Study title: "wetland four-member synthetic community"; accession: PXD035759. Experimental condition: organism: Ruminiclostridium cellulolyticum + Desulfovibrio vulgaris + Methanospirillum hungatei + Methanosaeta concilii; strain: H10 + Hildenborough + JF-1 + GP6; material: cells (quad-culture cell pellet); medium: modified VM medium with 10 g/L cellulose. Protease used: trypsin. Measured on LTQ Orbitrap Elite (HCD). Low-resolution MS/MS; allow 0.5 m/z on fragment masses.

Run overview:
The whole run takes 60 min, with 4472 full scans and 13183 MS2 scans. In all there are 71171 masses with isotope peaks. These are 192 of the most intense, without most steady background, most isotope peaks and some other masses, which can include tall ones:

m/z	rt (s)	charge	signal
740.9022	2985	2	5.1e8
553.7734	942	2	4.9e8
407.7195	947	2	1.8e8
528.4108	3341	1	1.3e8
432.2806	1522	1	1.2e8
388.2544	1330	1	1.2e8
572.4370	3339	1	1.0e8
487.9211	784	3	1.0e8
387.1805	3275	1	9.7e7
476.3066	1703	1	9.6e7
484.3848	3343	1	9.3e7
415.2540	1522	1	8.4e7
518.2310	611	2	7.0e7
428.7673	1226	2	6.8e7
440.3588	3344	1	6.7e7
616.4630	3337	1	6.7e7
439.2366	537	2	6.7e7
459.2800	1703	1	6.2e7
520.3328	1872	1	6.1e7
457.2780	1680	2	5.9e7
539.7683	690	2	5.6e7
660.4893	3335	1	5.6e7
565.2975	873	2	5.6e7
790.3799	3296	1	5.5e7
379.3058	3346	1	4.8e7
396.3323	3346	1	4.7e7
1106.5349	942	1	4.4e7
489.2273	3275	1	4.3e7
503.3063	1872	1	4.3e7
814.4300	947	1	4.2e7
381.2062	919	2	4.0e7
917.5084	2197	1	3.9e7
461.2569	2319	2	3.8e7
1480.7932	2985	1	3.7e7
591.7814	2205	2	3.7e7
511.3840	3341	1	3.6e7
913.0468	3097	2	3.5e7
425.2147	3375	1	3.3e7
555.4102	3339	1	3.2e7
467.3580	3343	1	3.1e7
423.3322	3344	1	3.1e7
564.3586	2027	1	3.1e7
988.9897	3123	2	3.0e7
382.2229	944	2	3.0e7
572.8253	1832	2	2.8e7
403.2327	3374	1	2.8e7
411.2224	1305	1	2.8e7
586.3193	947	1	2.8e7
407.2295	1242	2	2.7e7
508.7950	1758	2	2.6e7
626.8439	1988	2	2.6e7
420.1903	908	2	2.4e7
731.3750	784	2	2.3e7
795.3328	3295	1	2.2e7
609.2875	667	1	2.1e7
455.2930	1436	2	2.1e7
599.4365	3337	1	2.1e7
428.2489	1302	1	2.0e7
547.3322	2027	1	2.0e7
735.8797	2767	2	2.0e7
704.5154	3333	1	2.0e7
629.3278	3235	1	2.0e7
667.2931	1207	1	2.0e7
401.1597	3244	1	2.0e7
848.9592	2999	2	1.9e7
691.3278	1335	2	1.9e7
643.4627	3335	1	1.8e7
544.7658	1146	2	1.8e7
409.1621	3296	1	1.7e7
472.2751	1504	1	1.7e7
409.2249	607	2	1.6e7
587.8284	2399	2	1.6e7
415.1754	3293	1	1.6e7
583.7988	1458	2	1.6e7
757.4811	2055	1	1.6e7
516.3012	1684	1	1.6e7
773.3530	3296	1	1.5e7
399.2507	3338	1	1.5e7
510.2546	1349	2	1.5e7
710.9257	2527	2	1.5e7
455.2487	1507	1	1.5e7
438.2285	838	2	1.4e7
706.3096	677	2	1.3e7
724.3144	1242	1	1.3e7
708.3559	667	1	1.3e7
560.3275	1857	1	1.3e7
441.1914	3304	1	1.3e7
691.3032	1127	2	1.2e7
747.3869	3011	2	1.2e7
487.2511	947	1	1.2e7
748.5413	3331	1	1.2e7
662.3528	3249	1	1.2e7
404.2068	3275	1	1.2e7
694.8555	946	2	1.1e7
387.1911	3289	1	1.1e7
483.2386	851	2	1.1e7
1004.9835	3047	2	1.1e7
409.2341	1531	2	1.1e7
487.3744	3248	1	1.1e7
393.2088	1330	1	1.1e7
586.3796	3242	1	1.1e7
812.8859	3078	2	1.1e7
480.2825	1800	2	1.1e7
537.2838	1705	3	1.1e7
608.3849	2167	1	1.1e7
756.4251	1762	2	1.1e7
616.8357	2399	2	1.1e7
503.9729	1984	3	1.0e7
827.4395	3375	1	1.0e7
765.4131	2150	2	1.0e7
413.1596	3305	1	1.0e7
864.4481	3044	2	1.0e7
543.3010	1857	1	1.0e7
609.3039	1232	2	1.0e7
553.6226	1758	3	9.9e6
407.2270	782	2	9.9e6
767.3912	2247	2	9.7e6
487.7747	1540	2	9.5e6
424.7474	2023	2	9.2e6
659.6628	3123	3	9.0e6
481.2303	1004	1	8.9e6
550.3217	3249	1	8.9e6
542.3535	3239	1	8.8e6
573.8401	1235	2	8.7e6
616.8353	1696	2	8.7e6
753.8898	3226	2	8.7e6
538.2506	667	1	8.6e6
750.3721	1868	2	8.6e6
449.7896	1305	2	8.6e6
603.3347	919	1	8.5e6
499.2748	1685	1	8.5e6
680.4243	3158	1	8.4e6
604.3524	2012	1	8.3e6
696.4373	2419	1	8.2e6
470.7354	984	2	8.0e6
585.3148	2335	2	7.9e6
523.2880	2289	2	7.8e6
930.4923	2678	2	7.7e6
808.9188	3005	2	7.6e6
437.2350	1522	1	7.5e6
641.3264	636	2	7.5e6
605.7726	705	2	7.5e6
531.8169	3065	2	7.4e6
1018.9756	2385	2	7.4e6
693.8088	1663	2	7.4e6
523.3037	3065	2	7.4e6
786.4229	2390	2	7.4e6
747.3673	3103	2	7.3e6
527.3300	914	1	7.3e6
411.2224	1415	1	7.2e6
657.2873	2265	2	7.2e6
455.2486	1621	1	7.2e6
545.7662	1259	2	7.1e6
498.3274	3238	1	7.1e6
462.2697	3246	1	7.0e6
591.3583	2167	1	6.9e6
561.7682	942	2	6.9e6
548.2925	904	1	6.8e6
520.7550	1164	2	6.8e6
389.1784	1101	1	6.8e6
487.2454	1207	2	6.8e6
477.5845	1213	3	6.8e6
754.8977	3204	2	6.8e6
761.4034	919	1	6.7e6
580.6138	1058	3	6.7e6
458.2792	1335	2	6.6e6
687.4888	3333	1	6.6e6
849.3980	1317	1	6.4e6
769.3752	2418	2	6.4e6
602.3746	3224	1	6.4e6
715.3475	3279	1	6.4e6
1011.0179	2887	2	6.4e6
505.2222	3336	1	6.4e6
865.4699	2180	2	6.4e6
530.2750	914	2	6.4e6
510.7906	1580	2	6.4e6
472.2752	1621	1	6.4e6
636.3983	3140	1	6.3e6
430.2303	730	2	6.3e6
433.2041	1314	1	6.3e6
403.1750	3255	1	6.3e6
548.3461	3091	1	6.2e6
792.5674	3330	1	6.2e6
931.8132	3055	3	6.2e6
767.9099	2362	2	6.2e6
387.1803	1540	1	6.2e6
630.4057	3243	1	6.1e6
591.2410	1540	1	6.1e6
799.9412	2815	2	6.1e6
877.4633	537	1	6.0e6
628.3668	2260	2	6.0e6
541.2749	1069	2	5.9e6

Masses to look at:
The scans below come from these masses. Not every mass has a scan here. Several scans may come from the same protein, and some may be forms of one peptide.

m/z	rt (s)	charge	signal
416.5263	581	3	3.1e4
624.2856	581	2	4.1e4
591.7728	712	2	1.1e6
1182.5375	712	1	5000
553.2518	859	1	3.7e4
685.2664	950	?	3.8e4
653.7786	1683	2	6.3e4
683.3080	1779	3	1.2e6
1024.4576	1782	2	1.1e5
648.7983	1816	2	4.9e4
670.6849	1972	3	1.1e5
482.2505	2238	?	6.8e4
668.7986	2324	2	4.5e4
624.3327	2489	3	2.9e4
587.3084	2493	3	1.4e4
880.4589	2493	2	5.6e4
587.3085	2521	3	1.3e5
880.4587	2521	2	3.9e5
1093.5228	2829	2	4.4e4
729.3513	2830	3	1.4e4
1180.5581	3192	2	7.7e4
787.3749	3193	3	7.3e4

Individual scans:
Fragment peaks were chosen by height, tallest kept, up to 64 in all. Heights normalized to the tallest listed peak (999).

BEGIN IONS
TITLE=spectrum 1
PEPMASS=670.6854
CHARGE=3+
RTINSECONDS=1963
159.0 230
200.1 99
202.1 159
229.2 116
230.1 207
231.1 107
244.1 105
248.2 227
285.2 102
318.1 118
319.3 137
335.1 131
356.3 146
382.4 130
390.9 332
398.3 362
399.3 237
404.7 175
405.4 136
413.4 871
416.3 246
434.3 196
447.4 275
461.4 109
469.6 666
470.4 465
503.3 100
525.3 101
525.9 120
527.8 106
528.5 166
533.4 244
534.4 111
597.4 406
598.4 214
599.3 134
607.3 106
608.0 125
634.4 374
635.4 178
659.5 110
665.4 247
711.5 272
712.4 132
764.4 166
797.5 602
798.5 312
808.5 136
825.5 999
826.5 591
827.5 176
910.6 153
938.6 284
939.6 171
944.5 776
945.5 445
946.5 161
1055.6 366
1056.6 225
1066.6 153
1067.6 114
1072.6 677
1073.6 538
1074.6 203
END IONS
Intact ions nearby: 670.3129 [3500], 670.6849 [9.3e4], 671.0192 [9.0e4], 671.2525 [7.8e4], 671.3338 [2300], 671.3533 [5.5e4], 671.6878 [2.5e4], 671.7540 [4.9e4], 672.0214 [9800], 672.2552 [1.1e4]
Ion assignments: y2 (248.2), y3 (319.3), y4 (434.3), y5 (533.4), y6 (634.4), y7 (797.5), y8 (944.5), y9 (1072.6), b2 (285.2), b3 (398.3), b5 (597.4), b6 (711.5), b6^2+ (356.3), b7 (825.5), b7^2+ (413.4), b8 (938.6), b9 (1066.6), b10^2+ (607.3), y4-18 (416.3), b7-17 (808.5), y5 13C (534.4), b5 13C (598.4), y6 13C (635.4), b6 13C (712.4), y7 13C (798.5), b7 13C (826.5), b8 13C (939.6), y8 13C (945.5), b9 13C (1067.6), y9 13C (1073.6)
Peptide call: RQIAQNNIQFYTVDATK 0.99
Source protein: Pyruvate:ferredoxin oxidoreductase (Ccel_1164, B8I021)

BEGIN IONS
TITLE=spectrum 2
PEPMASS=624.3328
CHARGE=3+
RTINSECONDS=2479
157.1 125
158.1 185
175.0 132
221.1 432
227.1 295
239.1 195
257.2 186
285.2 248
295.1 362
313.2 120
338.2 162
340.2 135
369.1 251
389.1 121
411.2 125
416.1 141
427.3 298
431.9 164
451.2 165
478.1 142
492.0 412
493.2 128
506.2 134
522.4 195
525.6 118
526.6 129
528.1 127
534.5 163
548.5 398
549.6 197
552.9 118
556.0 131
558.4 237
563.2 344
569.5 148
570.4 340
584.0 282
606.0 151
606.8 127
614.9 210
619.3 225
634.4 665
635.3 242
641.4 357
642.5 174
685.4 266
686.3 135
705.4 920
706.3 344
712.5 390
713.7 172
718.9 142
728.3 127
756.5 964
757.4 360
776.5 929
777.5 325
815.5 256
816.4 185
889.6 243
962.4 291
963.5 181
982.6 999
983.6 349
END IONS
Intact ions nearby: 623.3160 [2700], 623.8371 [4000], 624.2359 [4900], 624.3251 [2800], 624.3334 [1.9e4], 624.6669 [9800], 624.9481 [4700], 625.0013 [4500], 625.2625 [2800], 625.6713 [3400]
Ion assignments: y1 (175.0), y4 (563.2), y5 (634.4), y6 (705.4), y7 (776.5), y8 (889.6), y10^2+ (558.4), b3 (338.2), b5 (522.4), b6 (685.4), b7 (756.5), b8^2+ (427.3), b9 (982.6), b9^2+ (492.0), b10^2+ (548.5), b11^2+ (584.0), b14^2+ (728.3), y1-18 (157.1), y1-17 (158.1), y2-18 (285.2), y5 13C (635.3), b6 13C (686.3), y6 13C (706.3), b7 13C (757.4), y7 13C (777.5), b9 13C (983.6)
Peptide call: LSHLAYAPEIAAAM(+15.99)LQR 0.99
Source protein: Band 7 protein (Ccel_1361, B8I1B7)

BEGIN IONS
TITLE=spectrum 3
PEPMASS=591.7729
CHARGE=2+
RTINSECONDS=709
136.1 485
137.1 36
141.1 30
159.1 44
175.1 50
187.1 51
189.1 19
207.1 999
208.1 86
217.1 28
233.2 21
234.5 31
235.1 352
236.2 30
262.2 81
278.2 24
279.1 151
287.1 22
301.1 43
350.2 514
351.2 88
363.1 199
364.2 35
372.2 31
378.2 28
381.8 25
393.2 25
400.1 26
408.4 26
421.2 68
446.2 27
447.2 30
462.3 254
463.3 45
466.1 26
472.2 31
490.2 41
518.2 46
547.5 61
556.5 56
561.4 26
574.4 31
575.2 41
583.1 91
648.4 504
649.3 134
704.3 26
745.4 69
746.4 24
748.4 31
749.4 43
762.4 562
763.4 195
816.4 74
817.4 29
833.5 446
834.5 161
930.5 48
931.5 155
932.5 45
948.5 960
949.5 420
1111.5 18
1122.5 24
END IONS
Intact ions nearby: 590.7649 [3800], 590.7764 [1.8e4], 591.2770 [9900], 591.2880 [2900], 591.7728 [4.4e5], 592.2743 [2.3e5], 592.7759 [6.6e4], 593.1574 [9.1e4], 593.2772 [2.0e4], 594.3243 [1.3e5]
Ion assignments: y1 (175.1), y2 (262.2), y3 (363.1), y4 (462.3), y6 (648.4), y7 (762.4), y7^2+ (381.8), y8 (833.5), y9 (948.5), y10 (1111.5), y10^2+ (556.5), b2 (235.1), b3 (350.2), b4 (421.2), y7-17 (745.4), y8-17 (816.4), y9-18 (930.5), y9-17 (931.5), b2-18 (217.1), b5-17 (518.2), b6-17 (575.2), b7-17 (704.3), a2 (207.1), a4 (393.2), precursor-18^2+ (583.1), Imm-Y (136.1), b3 13C (351.2), y3 13C (364.2), y4 13C (463.3), y6 13C (649.3), y7-17 13C (746.4), y7 13C (763.4), y8-17 13C (817.4), y8 13C (834.5), y9-17 13C (932.5), y9 13C (949.5)
Peptide call: AYDANGEVTSR 0.99
Source protein: Uncharacterized protein Ccel_3195 (Ccel_3195, B8I0F9)

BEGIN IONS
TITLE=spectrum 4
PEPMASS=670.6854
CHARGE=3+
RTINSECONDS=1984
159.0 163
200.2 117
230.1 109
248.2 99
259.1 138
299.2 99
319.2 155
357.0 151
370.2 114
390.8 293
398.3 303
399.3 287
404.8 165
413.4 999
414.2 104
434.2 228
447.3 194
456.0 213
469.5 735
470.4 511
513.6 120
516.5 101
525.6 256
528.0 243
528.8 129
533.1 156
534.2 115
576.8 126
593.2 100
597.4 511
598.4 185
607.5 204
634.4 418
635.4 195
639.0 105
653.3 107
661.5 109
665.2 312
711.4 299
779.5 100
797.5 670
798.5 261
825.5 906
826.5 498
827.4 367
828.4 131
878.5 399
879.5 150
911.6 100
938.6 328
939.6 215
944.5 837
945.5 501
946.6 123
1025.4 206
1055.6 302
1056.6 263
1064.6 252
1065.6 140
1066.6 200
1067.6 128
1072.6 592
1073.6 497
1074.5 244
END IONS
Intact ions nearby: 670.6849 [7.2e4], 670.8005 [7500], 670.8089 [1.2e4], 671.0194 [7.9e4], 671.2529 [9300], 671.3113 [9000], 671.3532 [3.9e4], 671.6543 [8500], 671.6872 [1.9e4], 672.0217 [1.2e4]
The same precursor as scan 1 and at about the same time. Shared peaks include that scan's b10^2+, y2, y3, y4, y6, y7, y8 and y9.
Ion assignments: y2 (248.2), y3 (319.2), y4 (434.2), y6 (634.4), y7 (797.5), y8 (944.5), y9 (1072.6), y10^2+ (593.2), b3 (398.3), b5 (597.4), b5^2+ (299.2), b6 (711.4), b7 (825.5), b7^2+ (413.4), b8 (938.6), b9 (1066.6), b10^2+ (607.5), a3 (370.2), b5 13C (598.4), y6 13C (635.4), y7 13C (798.5), b7 13C (826.5), b8 13C (939.6), y8 13C (945.5), b9 13C (1067.6), y9 13C (1073.6)
Peptide call: RQIAQNNIQFYTVDATK 0.99
Source protein: Pyruvate:ferredoxin oxidoreductase (Ccel_1164, B8I021)

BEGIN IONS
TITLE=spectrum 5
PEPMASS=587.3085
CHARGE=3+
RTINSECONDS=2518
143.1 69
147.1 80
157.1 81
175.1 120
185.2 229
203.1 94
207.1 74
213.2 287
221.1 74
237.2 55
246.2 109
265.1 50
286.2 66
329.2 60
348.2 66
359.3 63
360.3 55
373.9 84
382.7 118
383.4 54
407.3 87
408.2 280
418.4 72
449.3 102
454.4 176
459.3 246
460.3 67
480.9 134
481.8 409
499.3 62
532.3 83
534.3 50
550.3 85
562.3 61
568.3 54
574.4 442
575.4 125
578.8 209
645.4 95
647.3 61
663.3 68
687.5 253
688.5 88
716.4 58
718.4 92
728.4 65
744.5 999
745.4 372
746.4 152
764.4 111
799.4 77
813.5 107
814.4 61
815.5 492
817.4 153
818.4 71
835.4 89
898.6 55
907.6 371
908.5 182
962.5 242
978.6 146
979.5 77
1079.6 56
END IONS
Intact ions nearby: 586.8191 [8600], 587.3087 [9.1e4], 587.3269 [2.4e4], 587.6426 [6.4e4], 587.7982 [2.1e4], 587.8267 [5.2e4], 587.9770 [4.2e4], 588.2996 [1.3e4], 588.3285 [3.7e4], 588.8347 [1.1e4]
Ion assignments: y1 (147.1), y2 (246.2), y5 (459.3), y6 (574.4), y7 (687.5), y8 (744.5), y9 (907.6), y9^2+ (454.4), y10 (978.6), y11 (1079.6), y13^2+ (647.3), b2 (203.1), b5 (568.3), y10-18^2+ (480.9), b2-18 (185.2), b3-18 (286.2), b4-18 (449.3), b5-18 (550.3), b6-18 (663.3), b7-18 (764.4), b8-18 (835.4), b8-18^2+ (418.4), a2 (175.1), y5 13C (460.3), y6 13C (575.4), y7 13C (688.5), y8 13C (745.4), y9 13C (908.5), y10 13C (979.5)
Peptide call: TTTYTLTAYGLDGGVVK 0.99
Source protein: Uncharacterized protein Ccel_3195 (Ccel_3195, B8I0F9)

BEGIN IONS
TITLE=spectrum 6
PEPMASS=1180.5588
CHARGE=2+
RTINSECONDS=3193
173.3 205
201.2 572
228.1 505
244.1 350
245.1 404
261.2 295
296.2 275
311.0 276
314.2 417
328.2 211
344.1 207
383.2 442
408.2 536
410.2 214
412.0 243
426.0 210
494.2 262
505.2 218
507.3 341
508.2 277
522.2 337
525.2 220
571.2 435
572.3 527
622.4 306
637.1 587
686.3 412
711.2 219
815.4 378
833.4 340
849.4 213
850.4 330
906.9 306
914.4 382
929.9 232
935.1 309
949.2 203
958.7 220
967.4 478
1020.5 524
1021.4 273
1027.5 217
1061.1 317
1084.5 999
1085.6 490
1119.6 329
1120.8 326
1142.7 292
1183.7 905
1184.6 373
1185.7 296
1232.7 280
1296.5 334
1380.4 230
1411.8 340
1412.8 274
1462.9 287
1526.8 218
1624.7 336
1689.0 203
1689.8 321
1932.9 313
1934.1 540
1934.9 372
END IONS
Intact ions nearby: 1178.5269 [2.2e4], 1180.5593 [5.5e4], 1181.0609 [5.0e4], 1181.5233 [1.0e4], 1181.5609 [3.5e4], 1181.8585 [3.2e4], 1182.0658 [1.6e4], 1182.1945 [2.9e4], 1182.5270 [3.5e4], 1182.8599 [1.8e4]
Ion assignments: y2 (261.2), y3 (408.2), y4 (571.2), y5 (686.3), y6 (815.4), y7 (914.4), y8 (1027.5), y9 (1084.5), y10 (1183.7), y11 (1296.5), y12 (1411.8), y16 (1932.9), b2 (201.2), b3 (314.2), b5 (525.2), b3-18 (296.2), b4-18 (410.2), b5-18 (507.3), a2 (173.3), y9 13C (1085.6), y10 13C (1184.6), y12 13C (1412.8)
Peptide call: EALNPFYNDIVGIVEDYM(+15.99)NK 0.99
Source protein: Pyruvate:ferredoxin oxidoreductase (Ccel_1164, B8I021)

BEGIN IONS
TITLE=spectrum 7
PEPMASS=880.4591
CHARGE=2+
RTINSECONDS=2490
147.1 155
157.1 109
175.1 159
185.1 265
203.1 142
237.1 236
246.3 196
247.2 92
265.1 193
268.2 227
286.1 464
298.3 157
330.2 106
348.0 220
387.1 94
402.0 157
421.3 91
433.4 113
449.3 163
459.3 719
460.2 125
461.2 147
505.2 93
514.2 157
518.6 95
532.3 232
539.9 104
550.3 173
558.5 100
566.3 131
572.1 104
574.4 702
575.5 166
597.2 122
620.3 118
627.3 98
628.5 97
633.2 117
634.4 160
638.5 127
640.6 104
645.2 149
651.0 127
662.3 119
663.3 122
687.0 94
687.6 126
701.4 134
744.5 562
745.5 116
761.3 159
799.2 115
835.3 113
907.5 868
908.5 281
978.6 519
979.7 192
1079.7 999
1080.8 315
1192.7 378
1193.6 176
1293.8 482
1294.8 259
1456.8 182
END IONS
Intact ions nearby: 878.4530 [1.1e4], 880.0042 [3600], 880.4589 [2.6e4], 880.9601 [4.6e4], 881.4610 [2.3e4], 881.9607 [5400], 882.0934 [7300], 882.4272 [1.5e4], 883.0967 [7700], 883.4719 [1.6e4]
The same neutral mass as scan 5, in a different charge state and at about the same time. The peaks in common include that scan's y2, y5, y6, y7, y8, y9, y10 and y11.
Ion assignments: y1 (147.1), y2 (246.3), y5 (459.3), y6 (574.4), y7 (687.6), y8 (744.5), y9 (907.5), y10 (978.6), y11 (1079.7), y12 (1192.7), y13 (1293.8), y14 (1456.8), b2 (203.1), b3-18 (286.1), b4-18 (449.3), b5-18 (550.3), b6-18 (663.3), a2 (175.1), y5 13C (460.2), y6 13C (575.5), y8 13C (745.5), y9 13C (908.5), y10 13C (979.7), y11 13C (1080.8), y12 13C (1193.6), y13 13C (1294.8)
Peptide call: TTTYTLTAYGLDGGVVK 0.99
Source protein: Uncharacterized protein Ccel_3195 (Ccel_3195, B8I0F9)

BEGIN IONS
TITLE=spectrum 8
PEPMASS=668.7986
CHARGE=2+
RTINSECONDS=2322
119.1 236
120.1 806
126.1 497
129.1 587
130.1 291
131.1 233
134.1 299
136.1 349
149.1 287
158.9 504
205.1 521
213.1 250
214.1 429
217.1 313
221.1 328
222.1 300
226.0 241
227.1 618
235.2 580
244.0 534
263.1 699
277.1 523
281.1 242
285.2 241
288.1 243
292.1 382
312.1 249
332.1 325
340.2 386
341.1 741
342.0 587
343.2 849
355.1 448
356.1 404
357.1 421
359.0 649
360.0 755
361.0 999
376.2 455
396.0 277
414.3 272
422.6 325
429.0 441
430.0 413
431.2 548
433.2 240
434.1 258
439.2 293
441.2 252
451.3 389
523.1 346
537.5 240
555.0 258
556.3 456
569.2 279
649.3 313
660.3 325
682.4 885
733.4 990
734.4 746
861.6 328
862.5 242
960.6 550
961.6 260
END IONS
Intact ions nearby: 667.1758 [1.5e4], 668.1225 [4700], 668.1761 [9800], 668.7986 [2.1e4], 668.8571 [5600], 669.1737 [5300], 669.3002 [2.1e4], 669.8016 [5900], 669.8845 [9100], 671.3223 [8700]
Ion assignments: y1 (134.1), y2 (205.1), y3 (292.1), y4 (439.2), b2 (214.1), b3 (343.2), b5 (569.2), b6 (682.4), Imm-F (120.1)
Peptide call: VNEPEITDFSAD 0.90
Source protein: Uncharacterized protein Ccel_3195 (Ccel_3195, B8I0F9)

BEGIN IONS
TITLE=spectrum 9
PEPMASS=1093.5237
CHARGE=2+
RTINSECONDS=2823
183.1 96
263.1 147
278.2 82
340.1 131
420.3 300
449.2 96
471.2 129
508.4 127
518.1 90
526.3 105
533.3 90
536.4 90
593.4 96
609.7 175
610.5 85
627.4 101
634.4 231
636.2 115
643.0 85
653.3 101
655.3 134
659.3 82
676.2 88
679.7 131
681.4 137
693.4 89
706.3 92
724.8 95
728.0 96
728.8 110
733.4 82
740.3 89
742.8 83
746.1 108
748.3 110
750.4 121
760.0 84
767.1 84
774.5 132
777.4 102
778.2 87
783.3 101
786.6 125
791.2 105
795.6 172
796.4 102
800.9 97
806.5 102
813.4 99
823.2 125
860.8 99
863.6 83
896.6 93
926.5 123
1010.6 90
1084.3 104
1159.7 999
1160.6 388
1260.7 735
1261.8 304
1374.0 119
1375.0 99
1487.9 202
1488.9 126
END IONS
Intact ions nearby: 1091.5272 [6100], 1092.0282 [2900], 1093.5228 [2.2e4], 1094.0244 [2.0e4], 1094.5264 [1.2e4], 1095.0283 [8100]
Ion assignments: y3 (420.3), y4 (533.3), y5 (634.4), y6 (733.4), y10 (1159.7), y11 (1260.7), y13 (1487.9), b2 (263.1), b4 (449.2), b5 (536.4), b7 (813.4), b8 (926.5), b6-18 (681.4), y10 13C (1160.6), y11 13C (1261.8), y13 13C (1488.9)
Peptide call: FDADSYNITPNQSVTISWK 0.99
Source protein: Uncharacterized protein Ccel_3195 (Ccel_3195, B8I0F9)

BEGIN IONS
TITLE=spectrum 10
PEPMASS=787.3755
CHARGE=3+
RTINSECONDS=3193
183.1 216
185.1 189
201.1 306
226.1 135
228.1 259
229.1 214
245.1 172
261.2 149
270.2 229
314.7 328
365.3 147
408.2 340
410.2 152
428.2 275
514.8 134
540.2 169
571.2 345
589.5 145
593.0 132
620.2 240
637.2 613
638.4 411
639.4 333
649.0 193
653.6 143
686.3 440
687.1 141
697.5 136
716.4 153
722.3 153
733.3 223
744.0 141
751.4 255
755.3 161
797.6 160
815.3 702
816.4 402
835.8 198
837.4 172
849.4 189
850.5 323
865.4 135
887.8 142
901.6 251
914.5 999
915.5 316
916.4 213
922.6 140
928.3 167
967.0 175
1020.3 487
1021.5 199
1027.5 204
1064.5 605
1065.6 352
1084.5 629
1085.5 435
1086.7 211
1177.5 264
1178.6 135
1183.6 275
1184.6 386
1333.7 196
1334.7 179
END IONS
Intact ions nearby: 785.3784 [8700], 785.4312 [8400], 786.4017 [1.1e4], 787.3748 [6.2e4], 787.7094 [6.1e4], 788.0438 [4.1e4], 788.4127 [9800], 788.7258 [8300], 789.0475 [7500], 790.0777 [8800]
Same neutral mass as scan 6, at another charge and at about the same time. Shared peaks include scan 6's y3, y4, y5, y6, y7, y8, y9 and y10.
Ion assignments: y2 (261.2), y3 (408.2), y4 (571.2), y5 (686.3), y6 (815.3), y7 (914.5), y8 (1027.5), y9 (1084.5), y10 (1183.6), y11^2+ (649.0), y16^2+ (967.0), b2 (201.1), b4 (428.2), b9 (1064.5), b10 (1177.5), b10^2+ (589.5), b12 (1333.7), y12-18^2+ (697.5), b2-18 (183.1), b4-18 (410.2), y5 13C (687.1), y6 13C (816.4), y7 13C (915.5), b9 13C (1065.6), y9 13C (1085.5), b10 13C (1178.6), b12 13C (1334.7)
Peptide call: EALNPFYNDIVGIVEDYM(+15.99)NK 0.99
Source protein: Pyruvate:ferredoxin oxidoreductase (Ccel_1164, B8I021)

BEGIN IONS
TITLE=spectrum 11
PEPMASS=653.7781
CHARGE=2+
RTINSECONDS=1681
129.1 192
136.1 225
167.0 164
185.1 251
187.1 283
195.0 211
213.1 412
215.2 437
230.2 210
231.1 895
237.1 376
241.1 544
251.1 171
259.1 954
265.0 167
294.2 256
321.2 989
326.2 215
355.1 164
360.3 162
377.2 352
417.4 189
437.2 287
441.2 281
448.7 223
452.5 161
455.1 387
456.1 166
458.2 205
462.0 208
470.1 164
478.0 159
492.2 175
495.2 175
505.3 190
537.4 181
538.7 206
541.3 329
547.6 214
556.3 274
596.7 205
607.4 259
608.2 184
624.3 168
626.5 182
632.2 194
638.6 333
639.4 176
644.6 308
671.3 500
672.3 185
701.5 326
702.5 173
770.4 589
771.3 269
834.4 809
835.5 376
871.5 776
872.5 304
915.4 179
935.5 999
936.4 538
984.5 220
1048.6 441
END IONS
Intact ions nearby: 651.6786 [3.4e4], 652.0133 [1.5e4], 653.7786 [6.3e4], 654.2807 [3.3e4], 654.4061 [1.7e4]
Ion assignments: y2 (294.2), y3 (441.2), y4 (556.3), y5 (671.3), y6 (834.4), y7 (935.5), y8 (1048.6), b2 (259.1), y1-18 (129.1), b2-18 (241.1), a2 (231.1), precursor-18^2+ (644.6), Imm-Y (136.1), y5 13C (672.3), y6 13C (835.5), y7 13C (936.4)
Peptide call: EEITYDDFM(+15.99)K 0.99
Source protein: Methionine--tRNA ligase (metG, B8HZV7)

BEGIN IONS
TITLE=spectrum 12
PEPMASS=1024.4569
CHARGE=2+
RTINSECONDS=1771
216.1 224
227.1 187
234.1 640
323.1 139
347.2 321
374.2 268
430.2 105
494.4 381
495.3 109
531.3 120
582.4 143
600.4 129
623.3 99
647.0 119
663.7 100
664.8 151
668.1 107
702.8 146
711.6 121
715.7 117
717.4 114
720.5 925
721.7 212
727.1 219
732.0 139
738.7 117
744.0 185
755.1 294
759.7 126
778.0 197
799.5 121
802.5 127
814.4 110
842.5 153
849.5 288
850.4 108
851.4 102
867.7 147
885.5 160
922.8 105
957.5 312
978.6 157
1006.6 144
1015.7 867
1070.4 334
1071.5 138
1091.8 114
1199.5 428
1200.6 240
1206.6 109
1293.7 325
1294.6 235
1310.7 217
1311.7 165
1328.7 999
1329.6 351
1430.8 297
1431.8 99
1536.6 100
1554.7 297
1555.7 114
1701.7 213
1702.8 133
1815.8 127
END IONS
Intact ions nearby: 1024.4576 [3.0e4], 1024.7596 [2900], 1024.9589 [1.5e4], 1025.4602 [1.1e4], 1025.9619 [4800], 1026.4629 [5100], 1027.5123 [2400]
Ion assignments: y2 (234.1), y3 (347.2), y4 (494.4), y5 (623.3), y6 (720.5), y7 (849.5), y8 (978.6), y10 (1206.6), y11 (1293.7), y12 (1430.8), y13^2+ (759.7), y15^2+ (867.7), b4 (430.2), b5 (531.3), b8 (842.5), b9 (957.5), b10 (1070.4), b11 (1199.5), b12 (1328.7), b12^2+ (664.8), b14 (1554.7), b14^2+ (778.0), b15 (1701.7), y2-18 (216.1), b14-18 (1536.6), a8 (814.4), b6-18 or b11^2+ (600.4), precursor-18^2+ (1015.7), y4 13C (495.3), y6 13C (721.7), y7 13C (850.4), b10 13C (1071.5), b11 13C (1200.6), y11 13C (1294.6), b12 13C (1329.6), y12 13C (1431.8), b14 13C (1555.7), b15 13C (1702.8)
Peptide call: DAQDTSHSDIEEPEFISK 0.99
Source protein: Pyruvate:ferredoxin oxidoreductase (Ccel_1164, B8I021)

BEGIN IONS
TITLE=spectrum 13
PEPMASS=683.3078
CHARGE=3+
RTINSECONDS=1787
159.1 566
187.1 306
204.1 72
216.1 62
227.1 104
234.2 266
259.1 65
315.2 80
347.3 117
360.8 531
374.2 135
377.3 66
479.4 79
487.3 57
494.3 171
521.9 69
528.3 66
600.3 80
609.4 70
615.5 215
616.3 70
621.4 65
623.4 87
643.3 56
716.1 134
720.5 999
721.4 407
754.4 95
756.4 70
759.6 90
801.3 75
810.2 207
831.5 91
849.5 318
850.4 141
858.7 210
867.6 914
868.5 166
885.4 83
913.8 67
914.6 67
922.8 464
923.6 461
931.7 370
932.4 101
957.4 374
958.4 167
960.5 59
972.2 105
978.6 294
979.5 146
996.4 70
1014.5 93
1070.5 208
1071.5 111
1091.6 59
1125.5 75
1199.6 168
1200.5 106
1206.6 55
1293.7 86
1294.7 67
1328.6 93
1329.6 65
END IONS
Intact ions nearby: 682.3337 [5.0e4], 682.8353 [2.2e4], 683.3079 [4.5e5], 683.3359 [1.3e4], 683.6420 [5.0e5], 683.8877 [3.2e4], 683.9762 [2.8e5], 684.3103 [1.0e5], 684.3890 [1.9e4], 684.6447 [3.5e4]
The same neutral mass as scan 12, at another charge and at about the same time. The peaks in common include scan 12's y5, y6, y7, y8, y10, y11, y13^2+ and y15^2+.
Ion assignments: y2 (234.2), y3 (347.3), y4 (494.3), y5 (623.4), y6 (720.5), y6^2+ (360.8), y7 (849.5), y8 (978.6), y9 (1091.6), y10 (1206.6), y11 (1293.7), y12^2+ (716.1), y13^2+ (759.6), y14^2+ (810.2), y15^2+ (867.6), y16^2+ (931.7), y16^3+ (621.4), b2 (187.1), b3 (315.2), b9 (957.4), b9^2+ (479.4), b10 (1070.5), b11 (1199.6), b12 (1328.6), y7-18 (831.5), y8-18 (960.5), a2 (159.1), b11^2+ or b6-18 (600.3), y6 13C (721.4), y7 13C (850.4), b9 13C (958.4), y8 13C (979.5), b10 13C (1071.5), b11 13C (1200.5), y11 13C (1294.7), b12 13C (1329.6)
Peptide call: DAQDTSHSDIEEPEFISK 0.99
Source protein: Pyruvate:ferredoxin oxidoreductase (Ccel_1164, B8I021)

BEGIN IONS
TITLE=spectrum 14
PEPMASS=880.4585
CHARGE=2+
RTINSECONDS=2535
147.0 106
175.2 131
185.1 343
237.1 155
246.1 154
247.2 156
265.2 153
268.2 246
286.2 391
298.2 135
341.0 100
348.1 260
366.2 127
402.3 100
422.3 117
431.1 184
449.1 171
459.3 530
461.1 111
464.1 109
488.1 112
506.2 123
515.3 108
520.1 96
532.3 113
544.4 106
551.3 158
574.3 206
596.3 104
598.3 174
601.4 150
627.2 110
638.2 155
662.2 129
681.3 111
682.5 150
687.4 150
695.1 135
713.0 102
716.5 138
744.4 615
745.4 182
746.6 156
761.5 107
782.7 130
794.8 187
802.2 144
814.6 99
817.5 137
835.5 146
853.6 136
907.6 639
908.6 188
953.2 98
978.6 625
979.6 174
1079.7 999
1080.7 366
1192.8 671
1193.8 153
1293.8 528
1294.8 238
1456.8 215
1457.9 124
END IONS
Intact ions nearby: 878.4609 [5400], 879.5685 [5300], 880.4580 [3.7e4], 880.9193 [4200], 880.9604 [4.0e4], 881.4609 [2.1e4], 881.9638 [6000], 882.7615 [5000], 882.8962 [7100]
Same precursor as scan 7. The peaks in common include scan 7's y7, y8, y9, y10, y11, y12, y13 and y14.
Ion assignments: y1 (147.0), y2 (246.1), y4 (402.3), y5 (459.3), y6 (574.3), y7 (687.4), y8 (744.4), y9 (907.6), y10 (978.6), y11 (1079.7), y12 (1192.8), y13 (1293.8), y14 (1456.8), b6 (681.3), b7 (782.7), b8 (853.6), b2-18 (185.1), b3-18 (286.2), b4-18 (449.1), b8-18 (835.5), a2 (175.2), y8 13C (745.4), y9 13C (908.6), y10 13C (979.6), y11 13C (1080.7), y12 13C (1193.8), y13 13C (1294.8), y14 13C (1457.9)
Peptide call: TTTYTLTAYGLDGGVVK 0.99
Source protein: Uncharacterized protein Ccel_3195 (Ccel_3195, B8I0F9)

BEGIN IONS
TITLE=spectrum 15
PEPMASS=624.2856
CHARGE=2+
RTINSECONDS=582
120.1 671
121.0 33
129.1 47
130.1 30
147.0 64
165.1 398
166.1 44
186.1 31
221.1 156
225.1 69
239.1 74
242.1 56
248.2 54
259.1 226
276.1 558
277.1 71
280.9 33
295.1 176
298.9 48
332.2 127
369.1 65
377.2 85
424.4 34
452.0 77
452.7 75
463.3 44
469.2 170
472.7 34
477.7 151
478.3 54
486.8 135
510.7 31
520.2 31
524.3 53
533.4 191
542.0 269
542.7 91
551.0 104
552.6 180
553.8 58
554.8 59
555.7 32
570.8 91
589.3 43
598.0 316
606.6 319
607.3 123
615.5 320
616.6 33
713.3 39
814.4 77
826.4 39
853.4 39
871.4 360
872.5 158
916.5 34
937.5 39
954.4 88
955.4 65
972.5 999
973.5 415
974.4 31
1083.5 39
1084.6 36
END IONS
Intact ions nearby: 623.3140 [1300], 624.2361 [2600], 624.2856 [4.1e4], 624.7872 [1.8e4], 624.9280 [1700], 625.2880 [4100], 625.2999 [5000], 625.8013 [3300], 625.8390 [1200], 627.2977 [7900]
Ion assignments: y1 (147.0), y3 (332.2), y4 (469.2), y6 (713.3), y7 (814.4), y8 (871.4), y9 (972.5), y9^2+ (486.8), y10^2+ (551.0), b2 (276.1), b3 (377.2), b8 (916.5), y1-18 (129.1), y8-18 (853.4), y9-18 (954.4), y9-18^2+ (477.7), b2-17 (259.1), a2 (248.2), precursor-18^2+ (615.5), y8 13C (872.5)
Peptide call: FQTGTDEHGQK 0.99
Source protein: Methionine--tRNA ligase (metG, B8HZV7)

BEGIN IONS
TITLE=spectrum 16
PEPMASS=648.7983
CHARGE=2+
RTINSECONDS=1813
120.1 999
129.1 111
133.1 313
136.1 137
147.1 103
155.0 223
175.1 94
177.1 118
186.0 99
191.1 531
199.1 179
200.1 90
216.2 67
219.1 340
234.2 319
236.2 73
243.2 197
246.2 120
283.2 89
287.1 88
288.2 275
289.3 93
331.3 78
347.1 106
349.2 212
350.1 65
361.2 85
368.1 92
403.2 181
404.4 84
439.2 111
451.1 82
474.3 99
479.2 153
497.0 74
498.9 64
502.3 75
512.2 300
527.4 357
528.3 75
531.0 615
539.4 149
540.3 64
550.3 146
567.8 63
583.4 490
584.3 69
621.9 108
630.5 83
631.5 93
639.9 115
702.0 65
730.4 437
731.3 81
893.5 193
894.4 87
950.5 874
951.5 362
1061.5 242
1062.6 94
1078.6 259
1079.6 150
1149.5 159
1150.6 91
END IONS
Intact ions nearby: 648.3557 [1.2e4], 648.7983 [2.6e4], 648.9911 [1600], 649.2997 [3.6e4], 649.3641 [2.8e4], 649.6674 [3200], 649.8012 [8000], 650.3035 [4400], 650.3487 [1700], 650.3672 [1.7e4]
Ion assignments: y1 (147.1), y2 (234.2), y3 (349.2), y4 (512.2), y5 (583.4), y6 (730.4), y7 (893.5), y8 (950.5), y9 (1078.6), y10 (1149.5), b2 (219.1), b3 (347.1), y1-18 (129.1), y2-18 (216.2), y3-18 (331.3), y9-17 (1061.5), b5-17 (550.3), a2 (191.1), precursor-18^2+ (639.9), Imm-Y (136.1), y3 13C (350.1), y5 13C (584.3), y6 13C (731.3), y7 13C (894.4), y8 13C (951.5), y9-17 13C (1062.6), y9 13C (1079.6)
Peptide call: FAQGYFAYDSK 0.99
Source protein: Pyruvate:ferredoxin oxidoreductase (Ccel_1164, B8I021)

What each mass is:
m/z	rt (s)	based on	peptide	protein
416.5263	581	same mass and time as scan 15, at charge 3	FQTGTDEHGQK	metG
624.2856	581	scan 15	FQTGTDEHGQK	metG
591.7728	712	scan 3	AYDANGEVTSR	Ccel_3195
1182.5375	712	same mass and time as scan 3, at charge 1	AYDANGEVTSR	Ccel_3195
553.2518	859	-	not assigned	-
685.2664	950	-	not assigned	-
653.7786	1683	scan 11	EEITYDDFM(+15.99)K	metG
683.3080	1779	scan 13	DAQDTSHSDIEEPEFISK	Pyruvate:ferredoxin oxidoreductase (B8I021)
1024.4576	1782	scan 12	DAQDTSHSDIEEPEFISK	Pyruvate:ferredoxin oxidoreductase (B8I021)
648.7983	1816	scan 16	FAQGYFAYDSK	Pyruvate:ferredoxin oxidoreductase (B8I021)
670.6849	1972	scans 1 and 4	RQIAQNNIQFYTVDATK	Pyruvate:ferredoxin oxidoreductase (B8I021)
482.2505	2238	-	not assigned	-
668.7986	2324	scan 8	VNEPEITDFSAD	Ccel_3195
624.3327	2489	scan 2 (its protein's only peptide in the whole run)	LSHLAYAPEIAAAM(+15.99)LQR	Band 7 protein (B8I1B7) (rests on one peptide)
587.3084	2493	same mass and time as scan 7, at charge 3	TTTYTLTAYGLDGGVVK	Ccel_3195
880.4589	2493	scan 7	TTTYTLTAYGLDGGVVK	Ccel_3195
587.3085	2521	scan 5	TTTYTLTAYGLDGGVVK	Ccel_3195
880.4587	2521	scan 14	TTTYTLTAYGLDGGVVK	Ccel_3195
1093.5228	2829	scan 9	FDADSYNITPNQSVTISWK	Ccel_3195
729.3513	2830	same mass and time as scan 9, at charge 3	FDADSYNITPNQSVTISWK	Ccel_3195
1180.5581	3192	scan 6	EALNPFYNDIVGIVEDYM(+15.99)NK	Pyruvate:ferredoxin oxidoreductase (B8I021)
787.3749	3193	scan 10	EALNPFYNDIVGIVEDYM(+15.99)NK	Pyruvate:ferredoxin oxidoreductase (B8I021)

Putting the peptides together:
- Scans 1, 4, 6, 10, 12, 13 and 16: 4 peptides of Pyruvate:ferredoxin oxidoreductase (Ccel_1164, B8I021). These scans cover residues 230-249, 447-457, 530-546 and 622-639 of its 1176 residues.
- Scans 3, 5, 7, 8, 9 and 14: 4 peptides of Uncharacterized protein Ccel_3195 (Ccel_3195, B8I0F9). These scans cover residues 44-62, 99-109, 171-187 and 194-205 of its 361 residues.
- Scans 11 and 15: 2 peptides of Methionine--tRNA ligase (metG, B8HZV7). These scans cover residues 46-56 and 547-556 of its 654 residues.